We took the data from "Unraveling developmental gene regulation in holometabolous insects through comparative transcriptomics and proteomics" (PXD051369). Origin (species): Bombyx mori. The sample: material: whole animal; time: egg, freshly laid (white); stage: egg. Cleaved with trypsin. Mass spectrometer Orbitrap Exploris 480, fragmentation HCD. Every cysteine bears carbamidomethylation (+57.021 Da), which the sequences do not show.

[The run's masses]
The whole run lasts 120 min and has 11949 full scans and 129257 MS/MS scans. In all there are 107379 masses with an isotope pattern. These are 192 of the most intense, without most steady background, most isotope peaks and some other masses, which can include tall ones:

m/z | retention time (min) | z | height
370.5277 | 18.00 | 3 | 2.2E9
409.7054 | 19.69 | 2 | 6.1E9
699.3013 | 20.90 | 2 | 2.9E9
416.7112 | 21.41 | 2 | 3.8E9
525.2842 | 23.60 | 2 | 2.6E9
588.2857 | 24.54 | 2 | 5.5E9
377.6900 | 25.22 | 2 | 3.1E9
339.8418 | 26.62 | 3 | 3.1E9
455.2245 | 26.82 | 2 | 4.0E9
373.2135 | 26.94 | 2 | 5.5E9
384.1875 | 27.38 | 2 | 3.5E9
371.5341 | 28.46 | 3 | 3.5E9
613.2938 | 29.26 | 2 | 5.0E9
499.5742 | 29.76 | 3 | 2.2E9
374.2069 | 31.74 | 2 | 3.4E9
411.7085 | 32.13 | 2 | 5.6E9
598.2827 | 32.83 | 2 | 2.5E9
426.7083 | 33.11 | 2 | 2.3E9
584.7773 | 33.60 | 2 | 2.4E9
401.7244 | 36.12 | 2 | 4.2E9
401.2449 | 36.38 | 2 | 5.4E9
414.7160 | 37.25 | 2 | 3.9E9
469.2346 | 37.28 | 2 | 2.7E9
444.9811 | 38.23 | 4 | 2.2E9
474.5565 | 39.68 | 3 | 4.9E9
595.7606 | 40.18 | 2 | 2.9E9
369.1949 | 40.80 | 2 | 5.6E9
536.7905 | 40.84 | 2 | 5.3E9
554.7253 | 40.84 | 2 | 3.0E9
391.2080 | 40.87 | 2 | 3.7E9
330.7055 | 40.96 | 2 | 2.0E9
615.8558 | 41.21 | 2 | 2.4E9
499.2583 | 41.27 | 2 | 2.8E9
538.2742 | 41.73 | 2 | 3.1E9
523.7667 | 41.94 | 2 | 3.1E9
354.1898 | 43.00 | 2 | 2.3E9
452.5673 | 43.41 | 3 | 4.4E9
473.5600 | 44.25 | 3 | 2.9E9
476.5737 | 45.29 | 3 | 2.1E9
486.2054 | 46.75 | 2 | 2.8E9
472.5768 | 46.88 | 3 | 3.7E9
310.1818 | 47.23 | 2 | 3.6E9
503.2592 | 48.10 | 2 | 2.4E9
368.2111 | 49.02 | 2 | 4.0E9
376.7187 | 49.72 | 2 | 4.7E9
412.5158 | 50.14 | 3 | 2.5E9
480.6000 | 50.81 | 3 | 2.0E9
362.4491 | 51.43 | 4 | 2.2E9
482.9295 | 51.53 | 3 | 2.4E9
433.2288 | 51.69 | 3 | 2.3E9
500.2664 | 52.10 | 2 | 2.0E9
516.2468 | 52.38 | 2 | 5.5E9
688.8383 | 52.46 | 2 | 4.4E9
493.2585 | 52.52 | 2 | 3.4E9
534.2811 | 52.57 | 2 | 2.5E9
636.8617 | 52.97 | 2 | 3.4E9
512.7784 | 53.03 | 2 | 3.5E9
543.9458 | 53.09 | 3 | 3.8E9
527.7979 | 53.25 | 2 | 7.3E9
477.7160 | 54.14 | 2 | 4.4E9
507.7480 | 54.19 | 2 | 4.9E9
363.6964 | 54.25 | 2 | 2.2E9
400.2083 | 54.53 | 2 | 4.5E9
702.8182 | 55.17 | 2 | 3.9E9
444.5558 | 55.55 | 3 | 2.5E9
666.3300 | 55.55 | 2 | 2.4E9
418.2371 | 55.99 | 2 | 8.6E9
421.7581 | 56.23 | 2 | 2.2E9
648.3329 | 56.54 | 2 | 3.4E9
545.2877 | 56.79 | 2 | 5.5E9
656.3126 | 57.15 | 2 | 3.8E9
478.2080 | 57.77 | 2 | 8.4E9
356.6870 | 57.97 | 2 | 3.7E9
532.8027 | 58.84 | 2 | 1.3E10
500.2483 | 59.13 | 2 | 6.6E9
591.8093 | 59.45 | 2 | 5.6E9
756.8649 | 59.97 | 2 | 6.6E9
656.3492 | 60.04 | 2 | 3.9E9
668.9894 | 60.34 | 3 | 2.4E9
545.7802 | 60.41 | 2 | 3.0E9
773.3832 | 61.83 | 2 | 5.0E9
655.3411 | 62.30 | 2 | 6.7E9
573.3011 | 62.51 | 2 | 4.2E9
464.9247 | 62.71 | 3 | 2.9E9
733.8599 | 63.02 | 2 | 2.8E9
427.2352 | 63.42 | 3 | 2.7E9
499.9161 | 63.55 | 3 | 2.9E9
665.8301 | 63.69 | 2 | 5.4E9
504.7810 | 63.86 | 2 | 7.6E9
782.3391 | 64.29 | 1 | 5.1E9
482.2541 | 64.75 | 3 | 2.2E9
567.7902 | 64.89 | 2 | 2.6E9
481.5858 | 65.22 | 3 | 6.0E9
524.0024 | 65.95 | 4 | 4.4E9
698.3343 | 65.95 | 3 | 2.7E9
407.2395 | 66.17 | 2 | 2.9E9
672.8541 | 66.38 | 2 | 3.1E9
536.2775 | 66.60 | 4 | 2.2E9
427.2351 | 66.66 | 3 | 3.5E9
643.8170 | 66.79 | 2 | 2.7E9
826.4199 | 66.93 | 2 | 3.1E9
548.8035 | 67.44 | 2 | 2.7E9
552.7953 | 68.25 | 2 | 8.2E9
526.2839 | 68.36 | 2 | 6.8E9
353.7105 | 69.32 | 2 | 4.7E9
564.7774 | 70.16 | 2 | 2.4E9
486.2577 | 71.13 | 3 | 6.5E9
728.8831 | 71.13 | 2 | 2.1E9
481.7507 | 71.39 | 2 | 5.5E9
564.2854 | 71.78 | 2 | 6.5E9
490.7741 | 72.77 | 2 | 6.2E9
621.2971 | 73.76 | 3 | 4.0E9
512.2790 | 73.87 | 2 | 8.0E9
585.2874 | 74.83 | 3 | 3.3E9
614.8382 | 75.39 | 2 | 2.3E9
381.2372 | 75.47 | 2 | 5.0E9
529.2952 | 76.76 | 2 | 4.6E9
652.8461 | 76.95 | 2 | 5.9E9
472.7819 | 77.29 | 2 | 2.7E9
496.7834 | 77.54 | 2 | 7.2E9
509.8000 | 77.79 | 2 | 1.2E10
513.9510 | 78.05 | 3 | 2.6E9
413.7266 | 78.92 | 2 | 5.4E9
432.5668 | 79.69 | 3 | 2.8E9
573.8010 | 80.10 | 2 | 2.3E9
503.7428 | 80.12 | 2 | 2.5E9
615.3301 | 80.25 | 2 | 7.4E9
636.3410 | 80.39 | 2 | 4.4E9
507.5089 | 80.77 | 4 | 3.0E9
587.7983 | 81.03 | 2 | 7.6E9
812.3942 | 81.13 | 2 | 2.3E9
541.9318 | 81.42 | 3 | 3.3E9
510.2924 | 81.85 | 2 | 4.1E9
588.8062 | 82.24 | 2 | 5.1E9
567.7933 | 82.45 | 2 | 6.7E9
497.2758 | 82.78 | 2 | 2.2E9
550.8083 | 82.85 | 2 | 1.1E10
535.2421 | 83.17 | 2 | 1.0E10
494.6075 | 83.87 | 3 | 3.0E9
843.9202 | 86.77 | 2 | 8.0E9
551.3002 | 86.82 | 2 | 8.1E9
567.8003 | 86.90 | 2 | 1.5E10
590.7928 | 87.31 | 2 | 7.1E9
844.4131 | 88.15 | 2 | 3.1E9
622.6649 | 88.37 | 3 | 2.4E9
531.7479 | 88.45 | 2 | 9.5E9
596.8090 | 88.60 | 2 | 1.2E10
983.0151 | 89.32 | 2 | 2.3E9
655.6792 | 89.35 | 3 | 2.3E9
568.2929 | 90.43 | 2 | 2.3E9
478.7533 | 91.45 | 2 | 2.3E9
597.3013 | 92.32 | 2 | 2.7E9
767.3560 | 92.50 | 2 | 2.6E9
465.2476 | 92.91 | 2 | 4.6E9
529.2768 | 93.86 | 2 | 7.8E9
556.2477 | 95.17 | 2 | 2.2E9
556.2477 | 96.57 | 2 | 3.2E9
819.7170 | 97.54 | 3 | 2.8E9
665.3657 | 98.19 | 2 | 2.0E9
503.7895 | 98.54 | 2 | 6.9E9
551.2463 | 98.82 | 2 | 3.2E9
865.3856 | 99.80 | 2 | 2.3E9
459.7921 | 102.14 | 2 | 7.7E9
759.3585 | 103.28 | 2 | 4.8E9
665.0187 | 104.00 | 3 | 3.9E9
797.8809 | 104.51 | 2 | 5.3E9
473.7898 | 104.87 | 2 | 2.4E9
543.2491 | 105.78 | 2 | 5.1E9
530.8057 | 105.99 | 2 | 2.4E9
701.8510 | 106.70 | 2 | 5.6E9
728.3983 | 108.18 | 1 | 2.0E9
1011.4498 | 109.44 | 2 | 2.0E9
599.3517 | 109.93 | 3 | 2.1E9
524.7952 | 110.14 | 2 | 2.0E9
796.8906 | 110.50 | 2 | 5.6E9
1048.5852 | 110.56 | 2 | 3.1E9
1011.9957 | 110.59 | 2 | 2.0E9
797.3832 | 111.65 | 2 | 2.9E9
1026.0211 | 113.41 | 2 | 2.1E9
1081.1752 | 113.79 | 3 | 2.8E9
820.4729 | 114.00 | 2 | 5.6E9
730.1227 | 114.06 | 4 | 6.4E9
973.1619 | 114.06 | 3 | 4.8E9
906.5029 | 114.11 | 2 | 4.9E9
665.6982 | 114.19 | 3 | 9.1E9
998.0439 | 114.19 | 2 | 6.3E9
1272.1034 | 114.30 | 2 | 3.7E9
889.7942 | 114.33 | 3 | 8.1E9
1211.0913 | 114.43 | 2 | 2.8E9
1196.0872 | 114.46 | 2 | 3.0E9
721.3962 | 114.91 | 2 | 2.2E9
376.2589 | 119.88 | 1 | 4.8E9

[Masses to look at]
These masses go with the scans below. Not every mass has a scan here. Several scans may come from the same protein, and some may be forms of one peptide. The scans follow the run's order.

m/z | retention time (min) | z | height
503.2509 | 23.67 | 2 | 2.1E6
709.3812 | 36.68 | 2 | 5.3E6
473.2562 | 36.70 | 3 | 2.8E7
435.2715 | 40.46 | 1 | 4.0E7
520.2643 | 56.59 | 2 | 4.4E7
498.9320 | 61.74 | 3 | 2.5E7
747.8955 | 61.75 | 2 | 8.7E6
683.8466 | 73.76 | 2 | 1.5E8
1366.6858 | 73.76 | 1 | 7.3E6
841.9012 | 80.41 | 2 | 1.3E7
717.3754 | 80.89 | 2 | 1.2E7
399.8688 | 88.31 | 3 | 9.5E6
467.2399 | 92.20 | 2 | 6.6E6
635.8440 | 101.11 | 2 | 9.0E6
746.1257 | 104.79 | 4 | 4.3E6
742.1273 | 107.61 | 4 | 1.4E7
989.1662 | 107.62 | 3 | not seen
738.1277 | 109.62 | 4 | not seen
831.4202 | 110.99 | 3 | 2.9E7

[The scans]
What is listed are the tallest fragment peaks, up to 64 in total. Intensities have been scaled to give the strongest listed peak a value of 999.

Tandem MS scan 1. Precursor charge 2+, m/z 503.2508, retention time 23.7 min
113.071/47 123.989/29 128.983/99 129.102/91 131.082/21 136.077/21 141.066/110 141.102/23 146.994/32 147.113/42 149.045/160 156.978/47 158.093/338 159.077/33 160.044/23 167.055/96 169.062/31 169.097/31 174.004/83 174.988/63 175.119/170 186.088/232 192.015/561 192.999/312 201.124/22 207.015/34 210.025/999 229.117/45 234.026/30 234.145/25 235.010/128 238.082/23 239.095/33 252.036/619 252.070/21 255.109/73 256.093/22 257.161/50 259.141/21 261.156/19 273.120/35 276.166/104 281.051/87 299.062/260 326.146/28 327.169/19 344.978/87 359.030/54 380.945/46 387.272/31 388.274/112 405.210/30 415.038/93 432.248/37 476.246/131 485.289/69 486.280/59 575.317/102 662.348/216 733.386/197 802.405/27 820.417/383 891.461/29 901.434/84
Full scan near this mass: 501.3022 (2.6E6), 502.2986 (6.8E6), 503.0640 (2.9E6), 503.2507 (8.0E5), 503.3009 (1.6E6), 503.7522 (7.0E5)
Peptide: NASASVAETR [high, 99%]
Protein: NADH:ubiquinone oxidoreductase intermediate-associated protein 30 domain-containing protein (101739791, A0A8R1WIW9)
Annotation:
ion	m/z
y(1)	175.119
y(2)	276.166
y(3)	405.210
y(4)	476.246
y(5)	575.317
y(6)	662.348
y(7)	733.386
y(8)	820.417
y(9)	891.461
b(2)	186.088
b(3)	273.120
y(2)-NH3	259.141
y(8)-H2O	802.405
b(2)-NH3	169.062
b(3)-H2O	255.109
b(3)-NH3	256.093
b(4)-H2O	326.146
a(2)	158.093

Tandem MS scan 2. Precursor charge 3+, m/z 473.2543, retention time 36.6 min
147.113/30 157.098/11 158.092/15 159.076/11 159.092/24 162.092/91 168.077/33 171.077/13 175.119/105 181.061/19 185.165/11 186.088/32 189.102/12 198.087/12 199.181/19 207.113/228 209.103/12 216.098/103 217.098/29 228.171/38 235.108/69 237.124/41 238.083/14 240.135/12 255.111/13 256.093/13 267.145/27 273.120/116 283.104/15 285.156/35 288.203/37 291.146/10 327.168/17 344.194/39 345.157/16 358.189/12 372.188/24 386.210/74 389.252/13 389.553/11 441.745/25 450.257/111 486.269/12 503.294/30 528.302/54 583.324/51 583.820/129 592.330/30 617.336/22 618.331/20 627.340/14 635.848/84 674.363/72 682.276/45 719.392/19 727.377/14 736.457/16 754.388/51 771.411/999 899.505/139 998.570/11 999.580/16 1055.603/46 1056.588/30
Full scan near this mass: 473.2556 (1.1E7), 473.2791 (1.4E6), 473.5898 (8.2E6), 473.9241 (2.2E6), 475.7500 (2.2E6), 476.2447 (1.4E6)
Peptide: FSQGVKPGNNTIR [fairly high, 90%]
Protein: Phenoloxidase subunit 1 (Q27451)
Annotation:
ion	m/z
y(1)	175.119
y(2)	288.203
y(3)	389.252
y(4)	503.294
y(5)	617.336
y(6)	674.363
y(7)	771.411
y(7)^2	386.210
y(8)	899.505
y(8)^2	450.257
y(9)	998.570
y(10)	1055.603
y(10)^2	528.302
y(11)^2	592.330
y(12)^2	635.848
b(2)	235.108
y(1)-NH3	158.092
y(4)-NH3	486.269
y(7)-NH3	754.388
y(8)-NH3^2	441.745
y(11)-H2O^2	583.324
y(11)-NH3^2	583.820
y(12)-NH3^2	627.340
b(2)-H2O	217.098
b(3)-H2O	345.157
b(7)-NH3	727.377
a(2)	207.113
internal GV	157.098
internal QG	186.088
internal SQ-H2O	198.087
internal SQ	216.098
internal VK	228.171
internal SQG-H2O	255.111
internal SQG	273.120
internal QGV	285.156
internal SQGV	372.188

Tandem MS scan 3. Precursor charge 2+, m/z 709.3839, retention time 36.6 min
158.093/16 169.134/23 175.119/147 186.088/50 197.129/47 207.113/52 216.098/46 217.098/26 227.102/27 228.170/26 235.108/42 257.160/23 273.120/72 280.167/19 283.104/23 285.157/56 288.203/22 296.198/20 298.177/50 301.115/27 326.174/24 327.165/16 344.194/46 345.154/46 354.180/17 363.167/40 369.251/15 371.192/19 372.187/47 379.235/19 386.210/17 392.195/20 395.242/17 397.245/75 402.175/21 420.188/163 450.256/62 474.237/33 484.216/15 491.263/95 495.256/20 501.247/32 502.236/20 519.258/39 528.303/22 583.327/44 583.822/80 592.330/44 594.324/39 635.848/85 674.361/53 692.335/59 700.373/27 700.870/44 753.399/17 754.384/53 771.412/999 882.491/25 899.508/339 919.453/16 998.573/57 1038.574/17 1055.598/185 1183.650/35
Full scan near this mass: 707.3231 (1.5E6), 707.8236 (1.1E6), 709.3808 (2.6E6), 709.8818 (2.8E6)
The same neutral mass as scan 2, in a different charge state and at about the same time. Shared peaks include that scan's y(7)^2, y(8), y(8)^2, y(9), y(10), y(10)^2, y(11)^2 and y(12)^2.
Peptide: FSQGVKPGNNTIR [high, 99%]
Protein: Phenoloxidase subunit 1 (Q27451)
Annotation:
ion	m/z
y(1)	175.119
y(2)	288.203
y(6)	674.361
y(7)	771.412
y(7)^2	386.210
y(8)	899.508
y(8)^2	450.256
y(9)	998.573
y(10)	1055.598
y(10)^2	528.303
y(11)	1183.650
y(11)^2	592.330
y(12)^2	635.848
b(2)	235.108
b(3)	363.167
b(4)	420.188
b(5)	519.258
y(1)-NH3	158.093
y(7)-H2O	753.399
y(7)-NH3	754.384
y(10)-NH3	1038.574
y(11)-H2O^2	583.327
y(11)-NH3^2	583.822
b(2)-H2O	217.098
b(3)-H2O	345.154
b(4)-H2O	402.175
b(5)-H2O	501.247
a(2)	207.113
a(4)	392.195
a(5)	491.263
prec-H2O^2	700.373
prec-NH3^2	700.870
internal QG	186.088
internal SQ	216.098
internal VK	228.170
internal SQG	273.120
internal QGV	285.157
internal SQGV	372.187
internal PGNNT	484.216

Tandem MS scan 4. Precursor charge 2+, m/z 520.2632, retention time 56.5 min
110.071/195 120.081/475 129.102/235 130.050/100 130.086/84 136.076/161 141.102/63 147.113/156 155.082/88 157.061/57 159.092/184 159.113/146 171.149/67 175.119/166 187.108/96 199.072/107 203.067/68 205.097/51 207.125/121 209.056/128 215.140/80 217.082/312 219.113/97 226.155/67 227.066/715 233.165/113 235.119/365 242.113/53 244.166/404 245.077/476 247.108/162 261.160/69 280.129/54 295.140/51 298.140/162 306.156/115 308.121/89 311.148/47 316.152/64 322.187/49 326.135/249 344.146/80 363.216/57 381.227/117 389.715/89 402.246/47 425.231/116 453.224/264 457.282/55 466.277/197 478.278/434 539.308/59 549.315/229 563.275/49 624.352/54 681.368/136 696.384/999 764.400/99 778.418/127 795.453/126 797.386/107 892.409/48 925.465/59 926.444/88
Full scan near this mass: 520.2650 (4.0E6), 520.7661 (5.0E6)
Peptide: LDDFQVFR [medium, 75%] or other [very low, 25%]
Protein: Transcription factor BmEts (BmEts, Q7YT29), if the peptide is right
Annotation:
ion	m/z
y(1)	175.119
y(2)	322.187
y(4)	549.315
y(5)	696.384
y(7)	926.444
b(3)	344.146
b(3)-H2O	326.135
a(3)	316.152
immonium F	120.081

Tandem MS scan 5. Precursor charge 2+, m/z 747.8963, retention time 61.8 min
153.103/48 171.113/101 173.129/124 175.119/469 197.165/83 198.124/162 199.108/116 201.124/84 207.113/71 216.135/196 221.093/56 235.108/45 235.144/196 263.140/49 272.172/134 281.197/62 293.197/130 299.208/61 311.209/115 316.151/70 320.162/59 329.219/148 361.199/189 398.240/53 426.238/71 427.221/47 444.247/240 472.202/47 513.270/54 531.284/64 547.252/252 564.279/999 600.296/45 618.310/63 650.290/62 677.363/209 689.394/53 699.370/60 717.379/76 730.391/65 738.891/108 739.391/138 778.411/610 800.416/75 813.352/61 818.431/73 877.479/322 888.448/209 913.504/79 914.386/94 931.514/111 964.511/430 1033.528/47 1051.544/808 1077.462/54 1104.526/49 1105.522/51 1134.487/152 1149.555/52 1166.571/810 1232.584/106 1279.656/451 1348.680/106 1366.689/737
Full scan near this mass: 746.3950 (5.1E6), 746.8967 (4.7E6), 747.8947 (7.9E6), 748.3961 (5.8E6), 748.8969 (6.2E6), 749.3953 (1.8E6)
Peptide: KSIDSSVTIPYER [high, 99%]
Protein: Phenoloxidase subunit 1 (Q27451)
Annotation:
ion	m/z
y(1)	175.119
y(4)	564.279
y(5)	677.363
y(6)	778.411
y(7)	877.479
y(8)	964.511
y(9)	1051.544
y(10)	1166.571
y(11)	1279.656
y(12)	1366.689
b(2)	216.135
b(3)	329.219
b(4)	444.247
b(5)	531.284
b(6)	618.310
b(7)	717.379
b(8)	818.431
b(9)	931.514
y(4)-NH3	547.252
y(9)-H2O	1033.528
y(10)-NH3	1149.555
y(12)-H2O	1348.680
b(2)-H2O	198.124
b(2)-NH3	199.108
b(3)-H2O	311.209
b(4)-H2O	426.238
b(4)-NH3	427.221
b(5)-H2O	513.270
b(6)-H2O	600.296
b(7)-H2O	699.370
b(8)-H2O	800.416
b(9)-H2O	913.504
prec-H2O^2	738.891
internal SI-CO	173.129
internal SI	201.124
internal SID	316.151
prec-H2O^2 iso1	739.391

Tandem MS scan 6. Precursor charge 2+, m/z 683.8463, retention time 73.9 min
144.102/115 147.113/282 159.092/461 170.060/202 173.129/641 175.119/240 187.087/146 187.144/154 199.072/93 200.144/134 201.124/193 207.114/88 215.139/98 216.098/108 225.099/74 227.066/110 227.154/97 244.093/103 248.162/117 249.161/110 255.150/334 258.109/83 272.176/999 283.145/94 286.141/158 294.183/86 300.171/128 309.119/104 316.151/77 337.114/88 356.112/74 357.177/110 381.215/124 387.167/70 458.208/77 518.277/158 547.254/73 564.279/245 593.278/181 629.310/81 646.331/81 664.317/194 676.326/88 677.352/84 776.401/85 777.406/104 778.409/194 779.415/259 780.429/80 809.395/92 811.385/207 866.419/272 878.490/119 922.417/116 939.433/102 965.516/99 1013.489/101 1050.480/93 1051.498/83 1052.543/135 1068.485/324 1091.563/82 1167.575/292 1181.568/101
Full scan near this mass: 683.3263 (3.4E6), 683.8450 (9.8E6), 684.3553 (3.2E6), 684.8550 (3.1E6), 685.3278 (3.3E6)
Against scan 5, the neutral mass is about 128.10 Da lighter. Recurring here: scan 5's y(1), y(4) and y(6). Shifted by that mass: scan 5's b(3) to 201.124 (b(2) here), b(4) to 316.151 (b(3) here).
Peptide: SIDSSVTIPYER [high, 99%]
Protein: Phenoloxidase subunit 1 (Q27451)
Annotation:
ion	m/z
y(1)	175.119
y(4)	564.279
y(6)	778.409
b(2)	201.124
b(3)	316.151
y(4)-NH3	547.254
a(2)	173.129

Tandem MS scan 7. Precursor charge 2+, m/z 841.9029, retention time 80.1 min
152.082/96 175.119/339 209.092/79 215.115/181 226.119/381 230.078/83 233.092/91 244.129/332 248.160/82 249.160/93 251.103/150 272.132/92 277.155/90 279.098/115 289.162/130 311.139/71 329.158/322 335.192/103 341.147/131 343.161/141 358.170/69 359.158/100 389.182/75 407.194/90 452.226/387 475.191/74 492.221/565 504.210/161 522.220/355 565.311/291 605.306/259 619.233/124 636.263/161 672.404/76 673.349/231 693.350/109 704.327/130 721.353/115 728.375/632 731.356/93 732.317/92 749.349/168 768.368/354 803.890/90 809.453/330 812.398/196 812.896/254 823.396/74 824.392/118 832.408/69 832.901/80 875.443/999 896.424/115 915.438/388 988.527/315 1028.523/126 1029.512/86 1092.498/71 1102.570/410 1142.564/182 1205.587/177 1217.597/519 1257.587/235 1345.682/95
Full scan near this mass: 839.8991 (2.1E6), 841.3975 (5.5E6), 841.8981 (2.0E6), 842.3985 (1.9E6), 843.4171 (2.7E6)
Peptide: no peptide assigned

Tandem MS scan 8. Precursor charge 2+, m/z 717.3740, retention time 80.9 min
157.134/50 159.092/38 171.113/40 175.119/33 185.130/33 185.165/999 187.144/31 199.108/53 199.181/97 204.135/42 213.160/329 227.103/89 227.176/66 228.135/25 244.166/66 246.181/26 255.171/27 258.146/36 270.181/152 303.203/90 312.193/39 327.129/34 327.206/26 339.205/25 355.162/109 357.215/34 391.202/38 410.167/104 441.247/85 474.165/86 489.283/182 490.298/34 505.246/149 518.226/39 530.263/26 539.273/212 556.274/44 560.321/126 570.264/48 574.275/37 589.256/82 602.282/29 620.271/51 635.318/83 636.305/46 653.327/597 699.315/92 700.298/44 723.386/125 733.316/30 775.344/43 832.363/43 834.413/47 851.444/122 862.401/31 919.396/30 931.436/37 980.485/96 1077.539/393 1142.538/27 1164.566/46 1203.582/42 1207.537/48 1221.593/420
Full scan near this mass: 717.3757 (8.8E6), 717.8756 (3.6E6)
Peptide: VIGSPEQYAWGVK [medium, 75%] or other [very low, 25%]
Annotation:
ion	m/z
y(2)	246.181
y(3)	303.203
y(4)	489.283
y(5)	560.321
y(6)	723.386
y(7)	851.444
y(8)	980.485
y(9)	1077.539
y(9)^2	539.273
y(10)	1164.566
y(11)	1221.593
b(2)	213.160
b(3)	270.181
b(4)	357.215
y(7)-NH3	834.413
y(9)-H2O^2	530.263
y(10)-NH3^2	574.275
y(11)-H2O	1203.582
b(4)-H2O	339.205
a(2)	185.165
internal IG	171.113
internal PE-CO	199.108
internal PE	227.103
internal IGS	258.146
internal PEQ	355.162
internal PEQY	518.226
internal PEQYAW	775.344
immonium W	159.092

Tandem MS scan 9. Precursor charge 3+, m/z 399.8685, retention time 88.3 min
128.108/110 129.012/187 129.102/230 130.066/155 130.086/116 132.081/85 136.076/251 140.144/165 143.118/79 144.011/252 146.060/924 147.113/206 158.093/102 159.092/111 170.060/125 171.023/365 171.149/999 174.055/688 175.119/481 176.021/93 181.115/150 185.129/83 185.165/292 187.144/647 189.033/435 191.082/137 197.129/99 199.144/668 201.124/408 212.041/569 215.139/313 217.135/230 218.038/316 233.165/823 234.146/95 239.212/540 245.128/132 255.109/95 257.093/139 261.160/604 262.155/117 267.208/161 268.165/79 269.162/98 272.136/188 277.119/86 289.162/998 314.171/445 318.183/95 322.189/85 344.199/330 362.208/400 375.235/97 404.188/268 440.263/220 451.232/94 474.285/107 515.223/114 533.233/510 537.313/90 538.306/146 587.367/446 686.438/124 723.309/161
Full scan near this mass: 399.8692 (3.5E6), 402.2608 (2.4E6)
Peptide: unassigned

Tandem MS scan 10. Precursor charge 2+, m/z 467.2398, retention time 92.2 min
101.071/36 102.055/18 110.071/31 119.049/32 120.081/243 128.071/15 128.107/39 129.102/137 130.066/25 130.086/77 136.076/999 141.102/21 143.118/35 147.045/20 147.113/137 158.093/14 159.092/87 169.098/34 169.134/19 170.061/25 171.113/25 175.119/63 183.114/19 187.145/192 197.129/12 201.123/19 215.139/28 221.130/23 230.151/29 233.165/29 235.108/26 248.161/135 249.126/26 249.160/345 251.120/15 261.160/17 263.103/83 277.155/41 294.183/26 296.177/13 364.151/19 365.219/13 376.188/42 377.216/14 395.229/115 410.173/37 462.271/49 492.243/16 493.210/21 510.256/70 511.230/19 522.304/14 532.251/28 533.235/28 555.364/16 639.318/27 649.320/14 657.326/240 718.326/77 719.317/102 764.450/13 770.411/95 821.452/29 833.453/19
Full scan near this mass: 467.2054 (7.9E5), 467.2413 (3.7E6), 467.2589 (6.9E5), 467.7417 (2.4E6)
Peptide: YLFDFTK [high, 99%]
Protein: NADH:ubiquinone oxidoreductase intermediate-associated protein 30 domain-containing protein (101739791, A0A8R1WIW9)
Annotation:
ion	m/z
y(1)	147.113
y(2)	248.161
y(3)	395.229
y(4)	510.256
y(5)	657.326
y(6)	770.411
b(2)	277.155
y(1)-H2O	129.102
y(1)-NH3	130.086
y(2)-H2O	230.151
y(3)-H2O	377.216
y(4)-H2O	492.243
y(5)-H2O	639.318
a(2)	249.160
internal FT-CO	221.130
internal LF-CO	233.165
internal FD-CO	235.108
internal FT	249.126
internal LF	261.160
internal FD	263.103
internal DFT	364.151
internal LFD	376.188
internal FDF	410.173
immonium F	120.081
immonium Y	136.076

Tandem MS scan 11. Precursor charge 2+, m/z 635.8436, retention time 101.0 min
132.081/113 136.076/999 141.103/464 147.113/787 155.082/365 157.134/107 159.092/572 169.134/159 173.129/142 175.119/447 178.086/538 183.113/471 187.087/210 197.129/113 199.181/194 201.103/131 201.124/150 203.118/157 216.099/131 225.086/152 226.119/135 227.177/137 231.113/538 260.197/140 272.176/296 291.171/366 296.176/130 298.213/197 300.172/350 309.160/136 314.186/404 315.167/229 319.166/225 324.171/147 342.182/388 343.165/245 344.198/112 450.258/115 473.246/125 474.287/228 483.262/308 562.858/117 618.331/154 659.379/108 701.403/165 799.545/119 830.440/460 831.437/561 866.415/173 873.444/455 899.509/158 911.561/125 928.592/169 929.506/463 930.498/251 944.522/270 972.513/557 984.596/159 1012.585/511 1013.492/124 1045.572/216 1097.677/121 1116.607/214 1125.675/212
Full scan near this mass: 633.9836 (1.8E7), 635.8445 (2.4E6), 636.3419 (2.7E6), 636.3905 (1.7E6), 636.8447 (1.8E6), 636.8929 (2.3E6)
Peptide: GPATLEIDWIR [high, 99%]
Protein: NADH:ubiquinone oxidoreductase intermediate-associated protein 30 domain-containing protein (101739791, A0A8R1WIW9)
Annotation:
ion	m/z
y(1)	175.119
y(3)	474.287
y(6)	831.437
y(7)	944.522
y(8)	1045.572
y(9)	1116.607
b(2)	155.082
b(3)	226.119
b(4)-H2O	309.160
immonium W	159.092

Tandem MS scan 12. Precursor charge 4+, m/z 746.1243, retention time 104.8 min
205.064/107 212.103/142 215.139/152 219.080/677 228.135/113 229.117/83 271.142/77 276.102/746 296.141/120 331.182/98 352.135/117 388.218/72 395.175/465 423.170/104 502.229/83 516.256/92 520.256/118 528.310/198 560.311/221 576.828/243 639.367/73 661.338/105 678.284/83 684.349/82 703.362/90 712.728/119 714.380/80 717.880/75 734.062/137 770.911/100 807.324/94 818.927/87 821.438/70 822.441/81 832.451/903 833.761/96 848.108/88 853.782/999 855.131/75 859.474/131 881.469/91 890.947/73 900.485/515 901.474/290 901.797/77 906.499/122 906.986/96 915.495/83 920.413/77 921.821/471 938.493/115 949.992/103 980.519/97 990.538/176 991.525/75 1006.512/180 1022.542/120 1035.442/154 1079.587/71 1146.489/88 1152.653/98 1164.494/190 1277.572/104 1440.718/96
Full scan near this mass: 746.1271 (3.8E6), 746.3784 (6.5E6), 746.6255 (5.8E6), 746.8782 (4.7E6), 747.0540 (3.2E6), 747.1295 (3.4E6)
Peptide: AM[Oxidation]GFPFDRPAPAATTLSDFLRPNM[Oxidation]AVR [fairly high, 90%]
Protein: Phenoloxidase subunit 1 (Q27451)
Annotation:
ion	m/z
y(6)	703.362
y(9)^2	560.311
y(11)^2	661.338
y(12)^2	717.880
y(14)^2	818.927
y(17)^2	938.493
y(19)^2	1022.542
y(20)^3	734.062
y(22)^3	821.438
y(23)^3	853.782
y(25)^3	921.821
b(2)	219.080
b(3)	276.102
b(4)	423.170
y(9)-CH4SO^2	528.310
y(17)-CH4SO^2	906.499
y(19)-CH4SO^2	990.538
b(3)-CH4SO	212.103
b(8)-H2O	920.413
a(4)	395.175
internal M[Oxidation]GF	352.135
internal PFDR	516.256
internal PFDRPA	684.349

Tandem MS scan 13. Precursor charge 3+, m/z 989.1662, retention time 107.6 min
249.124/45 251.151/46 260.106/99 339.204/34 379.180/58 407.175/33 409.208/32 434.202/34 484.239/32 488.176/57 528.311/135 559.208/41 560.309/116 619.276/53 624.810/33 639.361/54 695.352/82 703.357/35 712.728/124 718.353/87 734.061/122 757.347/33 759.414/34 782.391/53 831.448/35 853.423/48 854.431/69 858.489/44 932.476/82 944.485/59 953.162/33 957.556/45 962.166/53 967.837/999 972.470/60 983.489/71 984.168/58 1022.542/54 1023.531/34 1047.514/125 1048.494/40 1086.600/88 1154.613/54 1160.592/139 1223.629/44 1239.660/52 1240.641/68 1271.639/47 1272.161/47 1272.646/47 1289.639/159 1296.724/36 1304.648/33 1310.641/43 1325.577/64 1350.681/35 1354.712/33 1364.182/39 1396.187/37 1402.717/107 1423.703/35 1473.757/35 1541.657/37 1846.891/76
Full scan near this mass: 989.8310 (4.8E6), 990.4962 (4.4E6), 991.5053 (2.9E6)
Compared with scan 12, this peptide measures about 15.99 Da lighter. Recurring here: scan 12's y(6), y(9)^2 and y(19)^2. Moved by the same mass: scan 12's b(3) to 260.106, b(4) to 407.175.
Peptide: AMGFPFDRPAPAATTLSDFLRPNM[Oxidation]AVR [fairly high, 90%]
Protein: Phenoloxidase subunit 1 (Q27451)
Annotation:
ion	m/z
y(6)	703.357
y(9)^2	560.309
y(19)^2	1022.542
b(3)	260.106
b(4)	407.175
b(18)	1846.891
b(26)^2	1396.187
y(6)-CH4SO	639.361
y(9)-CH4SO^2	528.311
y(11)-NH3	1304.648
y(23)-NH3^2	1271.639
a(4)	379.180
prec-CH4SO^3	967.837
prec-NH3^3	983.489

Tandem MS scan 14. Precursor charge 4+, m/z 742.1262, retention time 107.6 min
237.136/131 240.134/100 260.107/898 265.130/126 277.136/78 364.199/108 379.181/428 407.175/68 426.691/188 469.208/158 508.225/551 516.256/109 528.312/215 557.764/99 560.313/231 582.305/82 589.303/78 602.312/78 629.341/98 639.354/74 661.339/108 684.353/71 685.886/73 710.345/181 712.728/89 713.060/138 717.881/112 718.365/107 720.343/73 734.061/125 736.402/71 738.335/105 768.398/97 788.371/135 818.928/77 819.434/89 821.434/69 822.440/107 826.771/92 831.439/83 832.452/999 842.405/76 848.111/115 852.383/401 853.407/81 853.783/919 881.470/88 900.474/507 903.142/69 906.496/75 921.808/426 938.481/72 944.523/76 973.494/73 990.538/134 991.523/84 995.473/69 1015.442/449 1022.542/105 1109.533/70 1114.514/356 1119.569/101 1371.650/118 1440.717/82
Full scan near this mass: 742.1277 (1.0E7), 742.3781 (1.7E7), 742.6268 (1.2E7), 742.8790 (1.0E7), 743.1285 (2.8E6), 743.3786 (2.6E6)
The same neutral mass as scan 13, at another charge and at about the same time. Shared peaks include scan 13's b(3), b(4), y(9)^2 and y(19)^2.
Peptide: AMGFPFDRPAPAATTLSDFLRPNM[Oxidation]AVR [fairly high, 90%]
Protein: Phenoloxidase subunit 1 (Q27451)
Annotation:
ion	m/z
y(9)^2	560.313
y(11)^2	661.339
y(12)^2	717.881
y(13)^2	768.398
y(14)^2	818.928
y(19)^2	1022.542
y(20)^3	734.061
y(22)^3	821.434
y(23)^3	853.783
y(25)^3	921.808
b(3)	260.107
b(4)	407.175
y(6)-CH4SO	639.354
y(9)-CH4SO^2	528.312
y(11)-CH4SO^2	629.341
y(12)-CH4SO^2	685.886
y(13)-CH4SO^2	736.402
y(19)-CH4SO^2	990.538
a(4)	379.181
internal APA	240.134
internal PFDR	516.256
y(14)^2 iso1	819.434

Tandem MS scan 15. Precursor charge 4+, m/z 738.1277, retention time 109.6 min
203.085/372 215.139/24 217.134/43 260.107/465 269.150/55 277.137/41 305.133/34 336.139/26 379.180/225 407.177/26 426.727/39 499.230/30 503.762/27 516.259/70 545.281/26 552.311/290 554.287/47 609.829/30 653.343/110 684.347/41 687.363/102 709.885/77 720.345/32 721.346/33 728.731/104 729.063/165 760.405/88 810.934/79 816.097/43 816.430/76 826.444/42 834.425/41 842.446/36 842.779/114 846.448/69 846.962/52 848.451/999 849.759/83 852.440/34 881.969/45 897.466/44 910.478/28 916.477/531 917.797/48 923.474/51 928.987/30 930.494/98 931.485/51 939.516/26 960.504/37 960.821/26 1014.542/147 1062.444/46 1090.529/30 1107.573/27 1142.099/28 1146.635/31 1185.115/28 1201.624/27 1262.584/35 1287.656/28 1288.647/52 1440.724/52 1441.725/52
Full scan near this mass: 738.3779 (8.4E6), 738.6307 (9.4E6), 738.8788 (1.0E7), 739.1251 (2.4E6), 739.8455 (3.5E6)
Against scan 14, this peptide measures about 15.99 Da lighter. Recurring here: scan 14's b(3) and b(4). Moved by the same mass, divided by the ion's charge: scan 14's y(9)^2 to 552.311, y(11)^2 to 653.343, y(12)^2 to 709.885, y(13)^2 to 760.405, y(14)^2 to 810.934.
Peptide: AMGFPFDRPAPAATTLSDFLRPNMAVR [high, 99%]
Protein: Phenoloxidase subunit 1 (Q27451)
Annotation:
ion	m/z
y(6)	687.363
y(9)^2	552.311
y(10)^2	609.829
y(11)^2	653.343
y(12)^2	709.885
y(13)^2	760.405
y(14)^2	810.934
y(15)^2	846.448
y(16)^2	881.969
y(17)^2	930.494
y(19)^2	1014.542
y(20)^3	728.731
y(22)^3	816.097
y(23)^3	848.451
y(24)^3	897.466
y(25)^3	916.477
b(2)	203.085
b(3)	260.107
b(4)	407.177
b(10)	1090.529
y(7)-NH3	826.444
y(8)-NH3	939.516
y(10)-NH3	1201.624
y(11)-H2O	1287.656
y(11)-NH3	1288.647
a(4)	379.180
internal TL	215.139
internal MGF	336.139
internal PFDR	516.259
internal PFDRPA	684.347
y(20)^3 iso1	729.063
y(22)^3 iso1	816.430

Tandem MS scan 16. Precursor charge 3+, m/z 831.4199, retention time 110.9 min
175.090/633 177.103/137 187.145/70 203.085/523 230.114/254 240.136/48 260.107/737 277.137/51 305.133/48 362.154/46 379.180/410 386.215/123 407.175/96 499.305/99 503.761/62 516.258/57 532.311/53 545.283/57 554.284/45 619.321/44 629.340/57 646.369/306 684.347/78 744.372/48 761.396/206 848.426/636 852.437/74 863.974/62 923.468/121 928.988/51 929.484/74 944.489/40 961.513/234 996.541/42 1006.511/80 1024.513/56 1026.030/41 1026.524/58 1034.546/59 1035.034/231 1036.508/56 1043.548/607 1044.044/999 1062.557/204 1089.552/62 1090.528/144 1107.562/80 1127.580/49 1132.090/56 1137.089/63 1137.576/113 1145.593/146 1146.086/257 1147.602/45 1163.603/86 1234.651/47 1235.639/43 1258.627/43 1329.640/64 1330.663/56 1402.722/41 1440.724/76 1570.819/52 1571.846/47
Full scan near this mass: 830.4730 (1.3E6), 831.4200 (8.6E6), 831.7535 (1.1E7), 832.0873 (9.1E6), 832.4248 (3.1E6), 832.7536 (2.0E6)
Compared with scan 15, this peptide measures about 457.24 Da lighter. Shared peaks include scan 15's b(2), b(3), b(4) and b(10). Shifted by that mass: that scan's y(6) to 230.114 (y(2) here).
Peptide: AMGFPFDRPAPAATTLSDFLRPN [high, 99%]
Protein: Phenoloxidase subunit 1 (Q27451)
Annotation:
ion	m/z
y(2)	230.114
y(3)	386.215
y(4)	499.305
y(5)	646.369
y(6)	761.396
y(7)	848.426
y(8)	961.513
y(9)	1062.557
y(10)	1163.603
y(11)	1234.651
y(13)	1402.722
y(15)	1570.819
y(16)^2	863.974
y(19)^2	1043.548
y(21)^2	1145.593
b(2)	203.085
b(3)	260.107
b(4)	407.175
b(10)	1090.528
b(12)	1258.627
b(13)	1329.640
b(21)^2	1132.090
y(5)-NH3	629.340
y(6)-NH3	744.372
y(8)-NH3	944.489
y(19)-H2O^2	1034.546
y(19)-NH3^2	1035.034
y(21)-NH3^2	1137.089
a(2)	175.090
a(4)	379.180
internal APA	240.136
internal PFDR	516.258
internal PFDRPA	684.347
y(19)^2 iso1	1044.044
y(21)^2 iso1	1146.086

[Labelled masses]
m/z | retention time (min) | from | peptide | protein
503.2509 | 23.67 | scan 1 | NASASVAETR | NADH:ubiquinone oxidoreductase intermediate-associated protein 30 domain-containing protein (A0A8R1WIW9)
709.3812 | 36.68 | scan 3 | FSQGVKPGNNTIR | Phenoloxidase subunit 1 (Q27451)
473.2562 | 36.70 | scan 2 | FSQGVKPGNNTIR | Phenoloxidase subunit 1 (Q27451)
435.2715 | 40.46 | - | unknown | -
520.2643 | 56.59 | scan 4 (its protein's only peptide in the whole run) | LDDFQVFR (uncertain) | BmEts, if the peptide is right (rests on one peptide)
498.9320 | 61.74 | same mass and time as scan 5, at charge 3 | KSIDSSVTIPYER | Phenoloxidase subunit 1 (Q27451)
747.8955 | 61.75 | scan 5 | KSIDSSVTIPYER | Phenoloxidase subunit 1 (Q27451)
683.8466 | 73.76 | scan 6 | SIDSSVTIPYER | Phenoloxidase subunit 1 (Q27451)
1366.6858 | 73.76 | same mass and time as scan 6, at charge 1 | SIDSSVTIPYER | Phenoloxidase subunit 1 (Q27451)
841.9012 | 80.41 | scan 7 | unknown | -
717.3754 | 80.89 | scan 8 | VIGSPEQYAWGVK (uncertain) | -
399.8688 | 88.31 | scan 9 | unknown | -
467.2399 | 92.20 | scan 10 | YLFDFTK | NADH:ubiquinone oxidoreductase intermediate-associated protein 30 domain-containing protein (A0A8R1WIW9)
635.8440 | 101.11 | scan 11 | GPATLEIDWIR | NADH:ubiquinone oxidoreductase intermediate-associated protein 30 domain-containing protein (A0A8R1WIW9)
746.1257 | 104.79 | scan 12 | AM[Oxidation]GFPFDRPAPAATTLSDFLRPNM[Oxidation]AVR | Phenoloxidase subunit 1 (Q27451)
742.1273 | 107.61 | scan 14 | AMGFPFDRPAPAATTLSDFLRPNM[Oxidation]AVR | Phenoloxidase subunit 1 (Q27451)
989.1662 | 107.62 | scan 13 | AMGFPFDRPAPAATTLSDFLRPNM[Oxidation]AVR | Phenoloxidase subunit 1 (Q27451)
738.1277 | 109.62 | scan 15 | AMGFPFDRPAPAATTLSDFLRPNMAVR | Phenoloxidase subunit 1 (Q27451)
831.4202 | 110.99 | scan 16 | AMGFPFDRPAPAATTLSDFLRPN | Phenoloxidase subunit 1 (Q27451)

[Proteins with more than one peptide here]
- Scans 1, 10 and 11: 3 peptides of NADH:ubiquinone oxidoreductase intermediate-associated protein 30 domain-containing protein (101739791, A0A8R1WIW9). These scans cover residues 27-43 and 200-210 of its 214 residues.
- Scans 2, 3, 5, 6, 12, 13, 14, 15 and 16: 5 peptides of Phenoloxidase subunit 1 (Q27451). These scans cover residues 532-544, 546-558 and 642-668 of its 685 residues.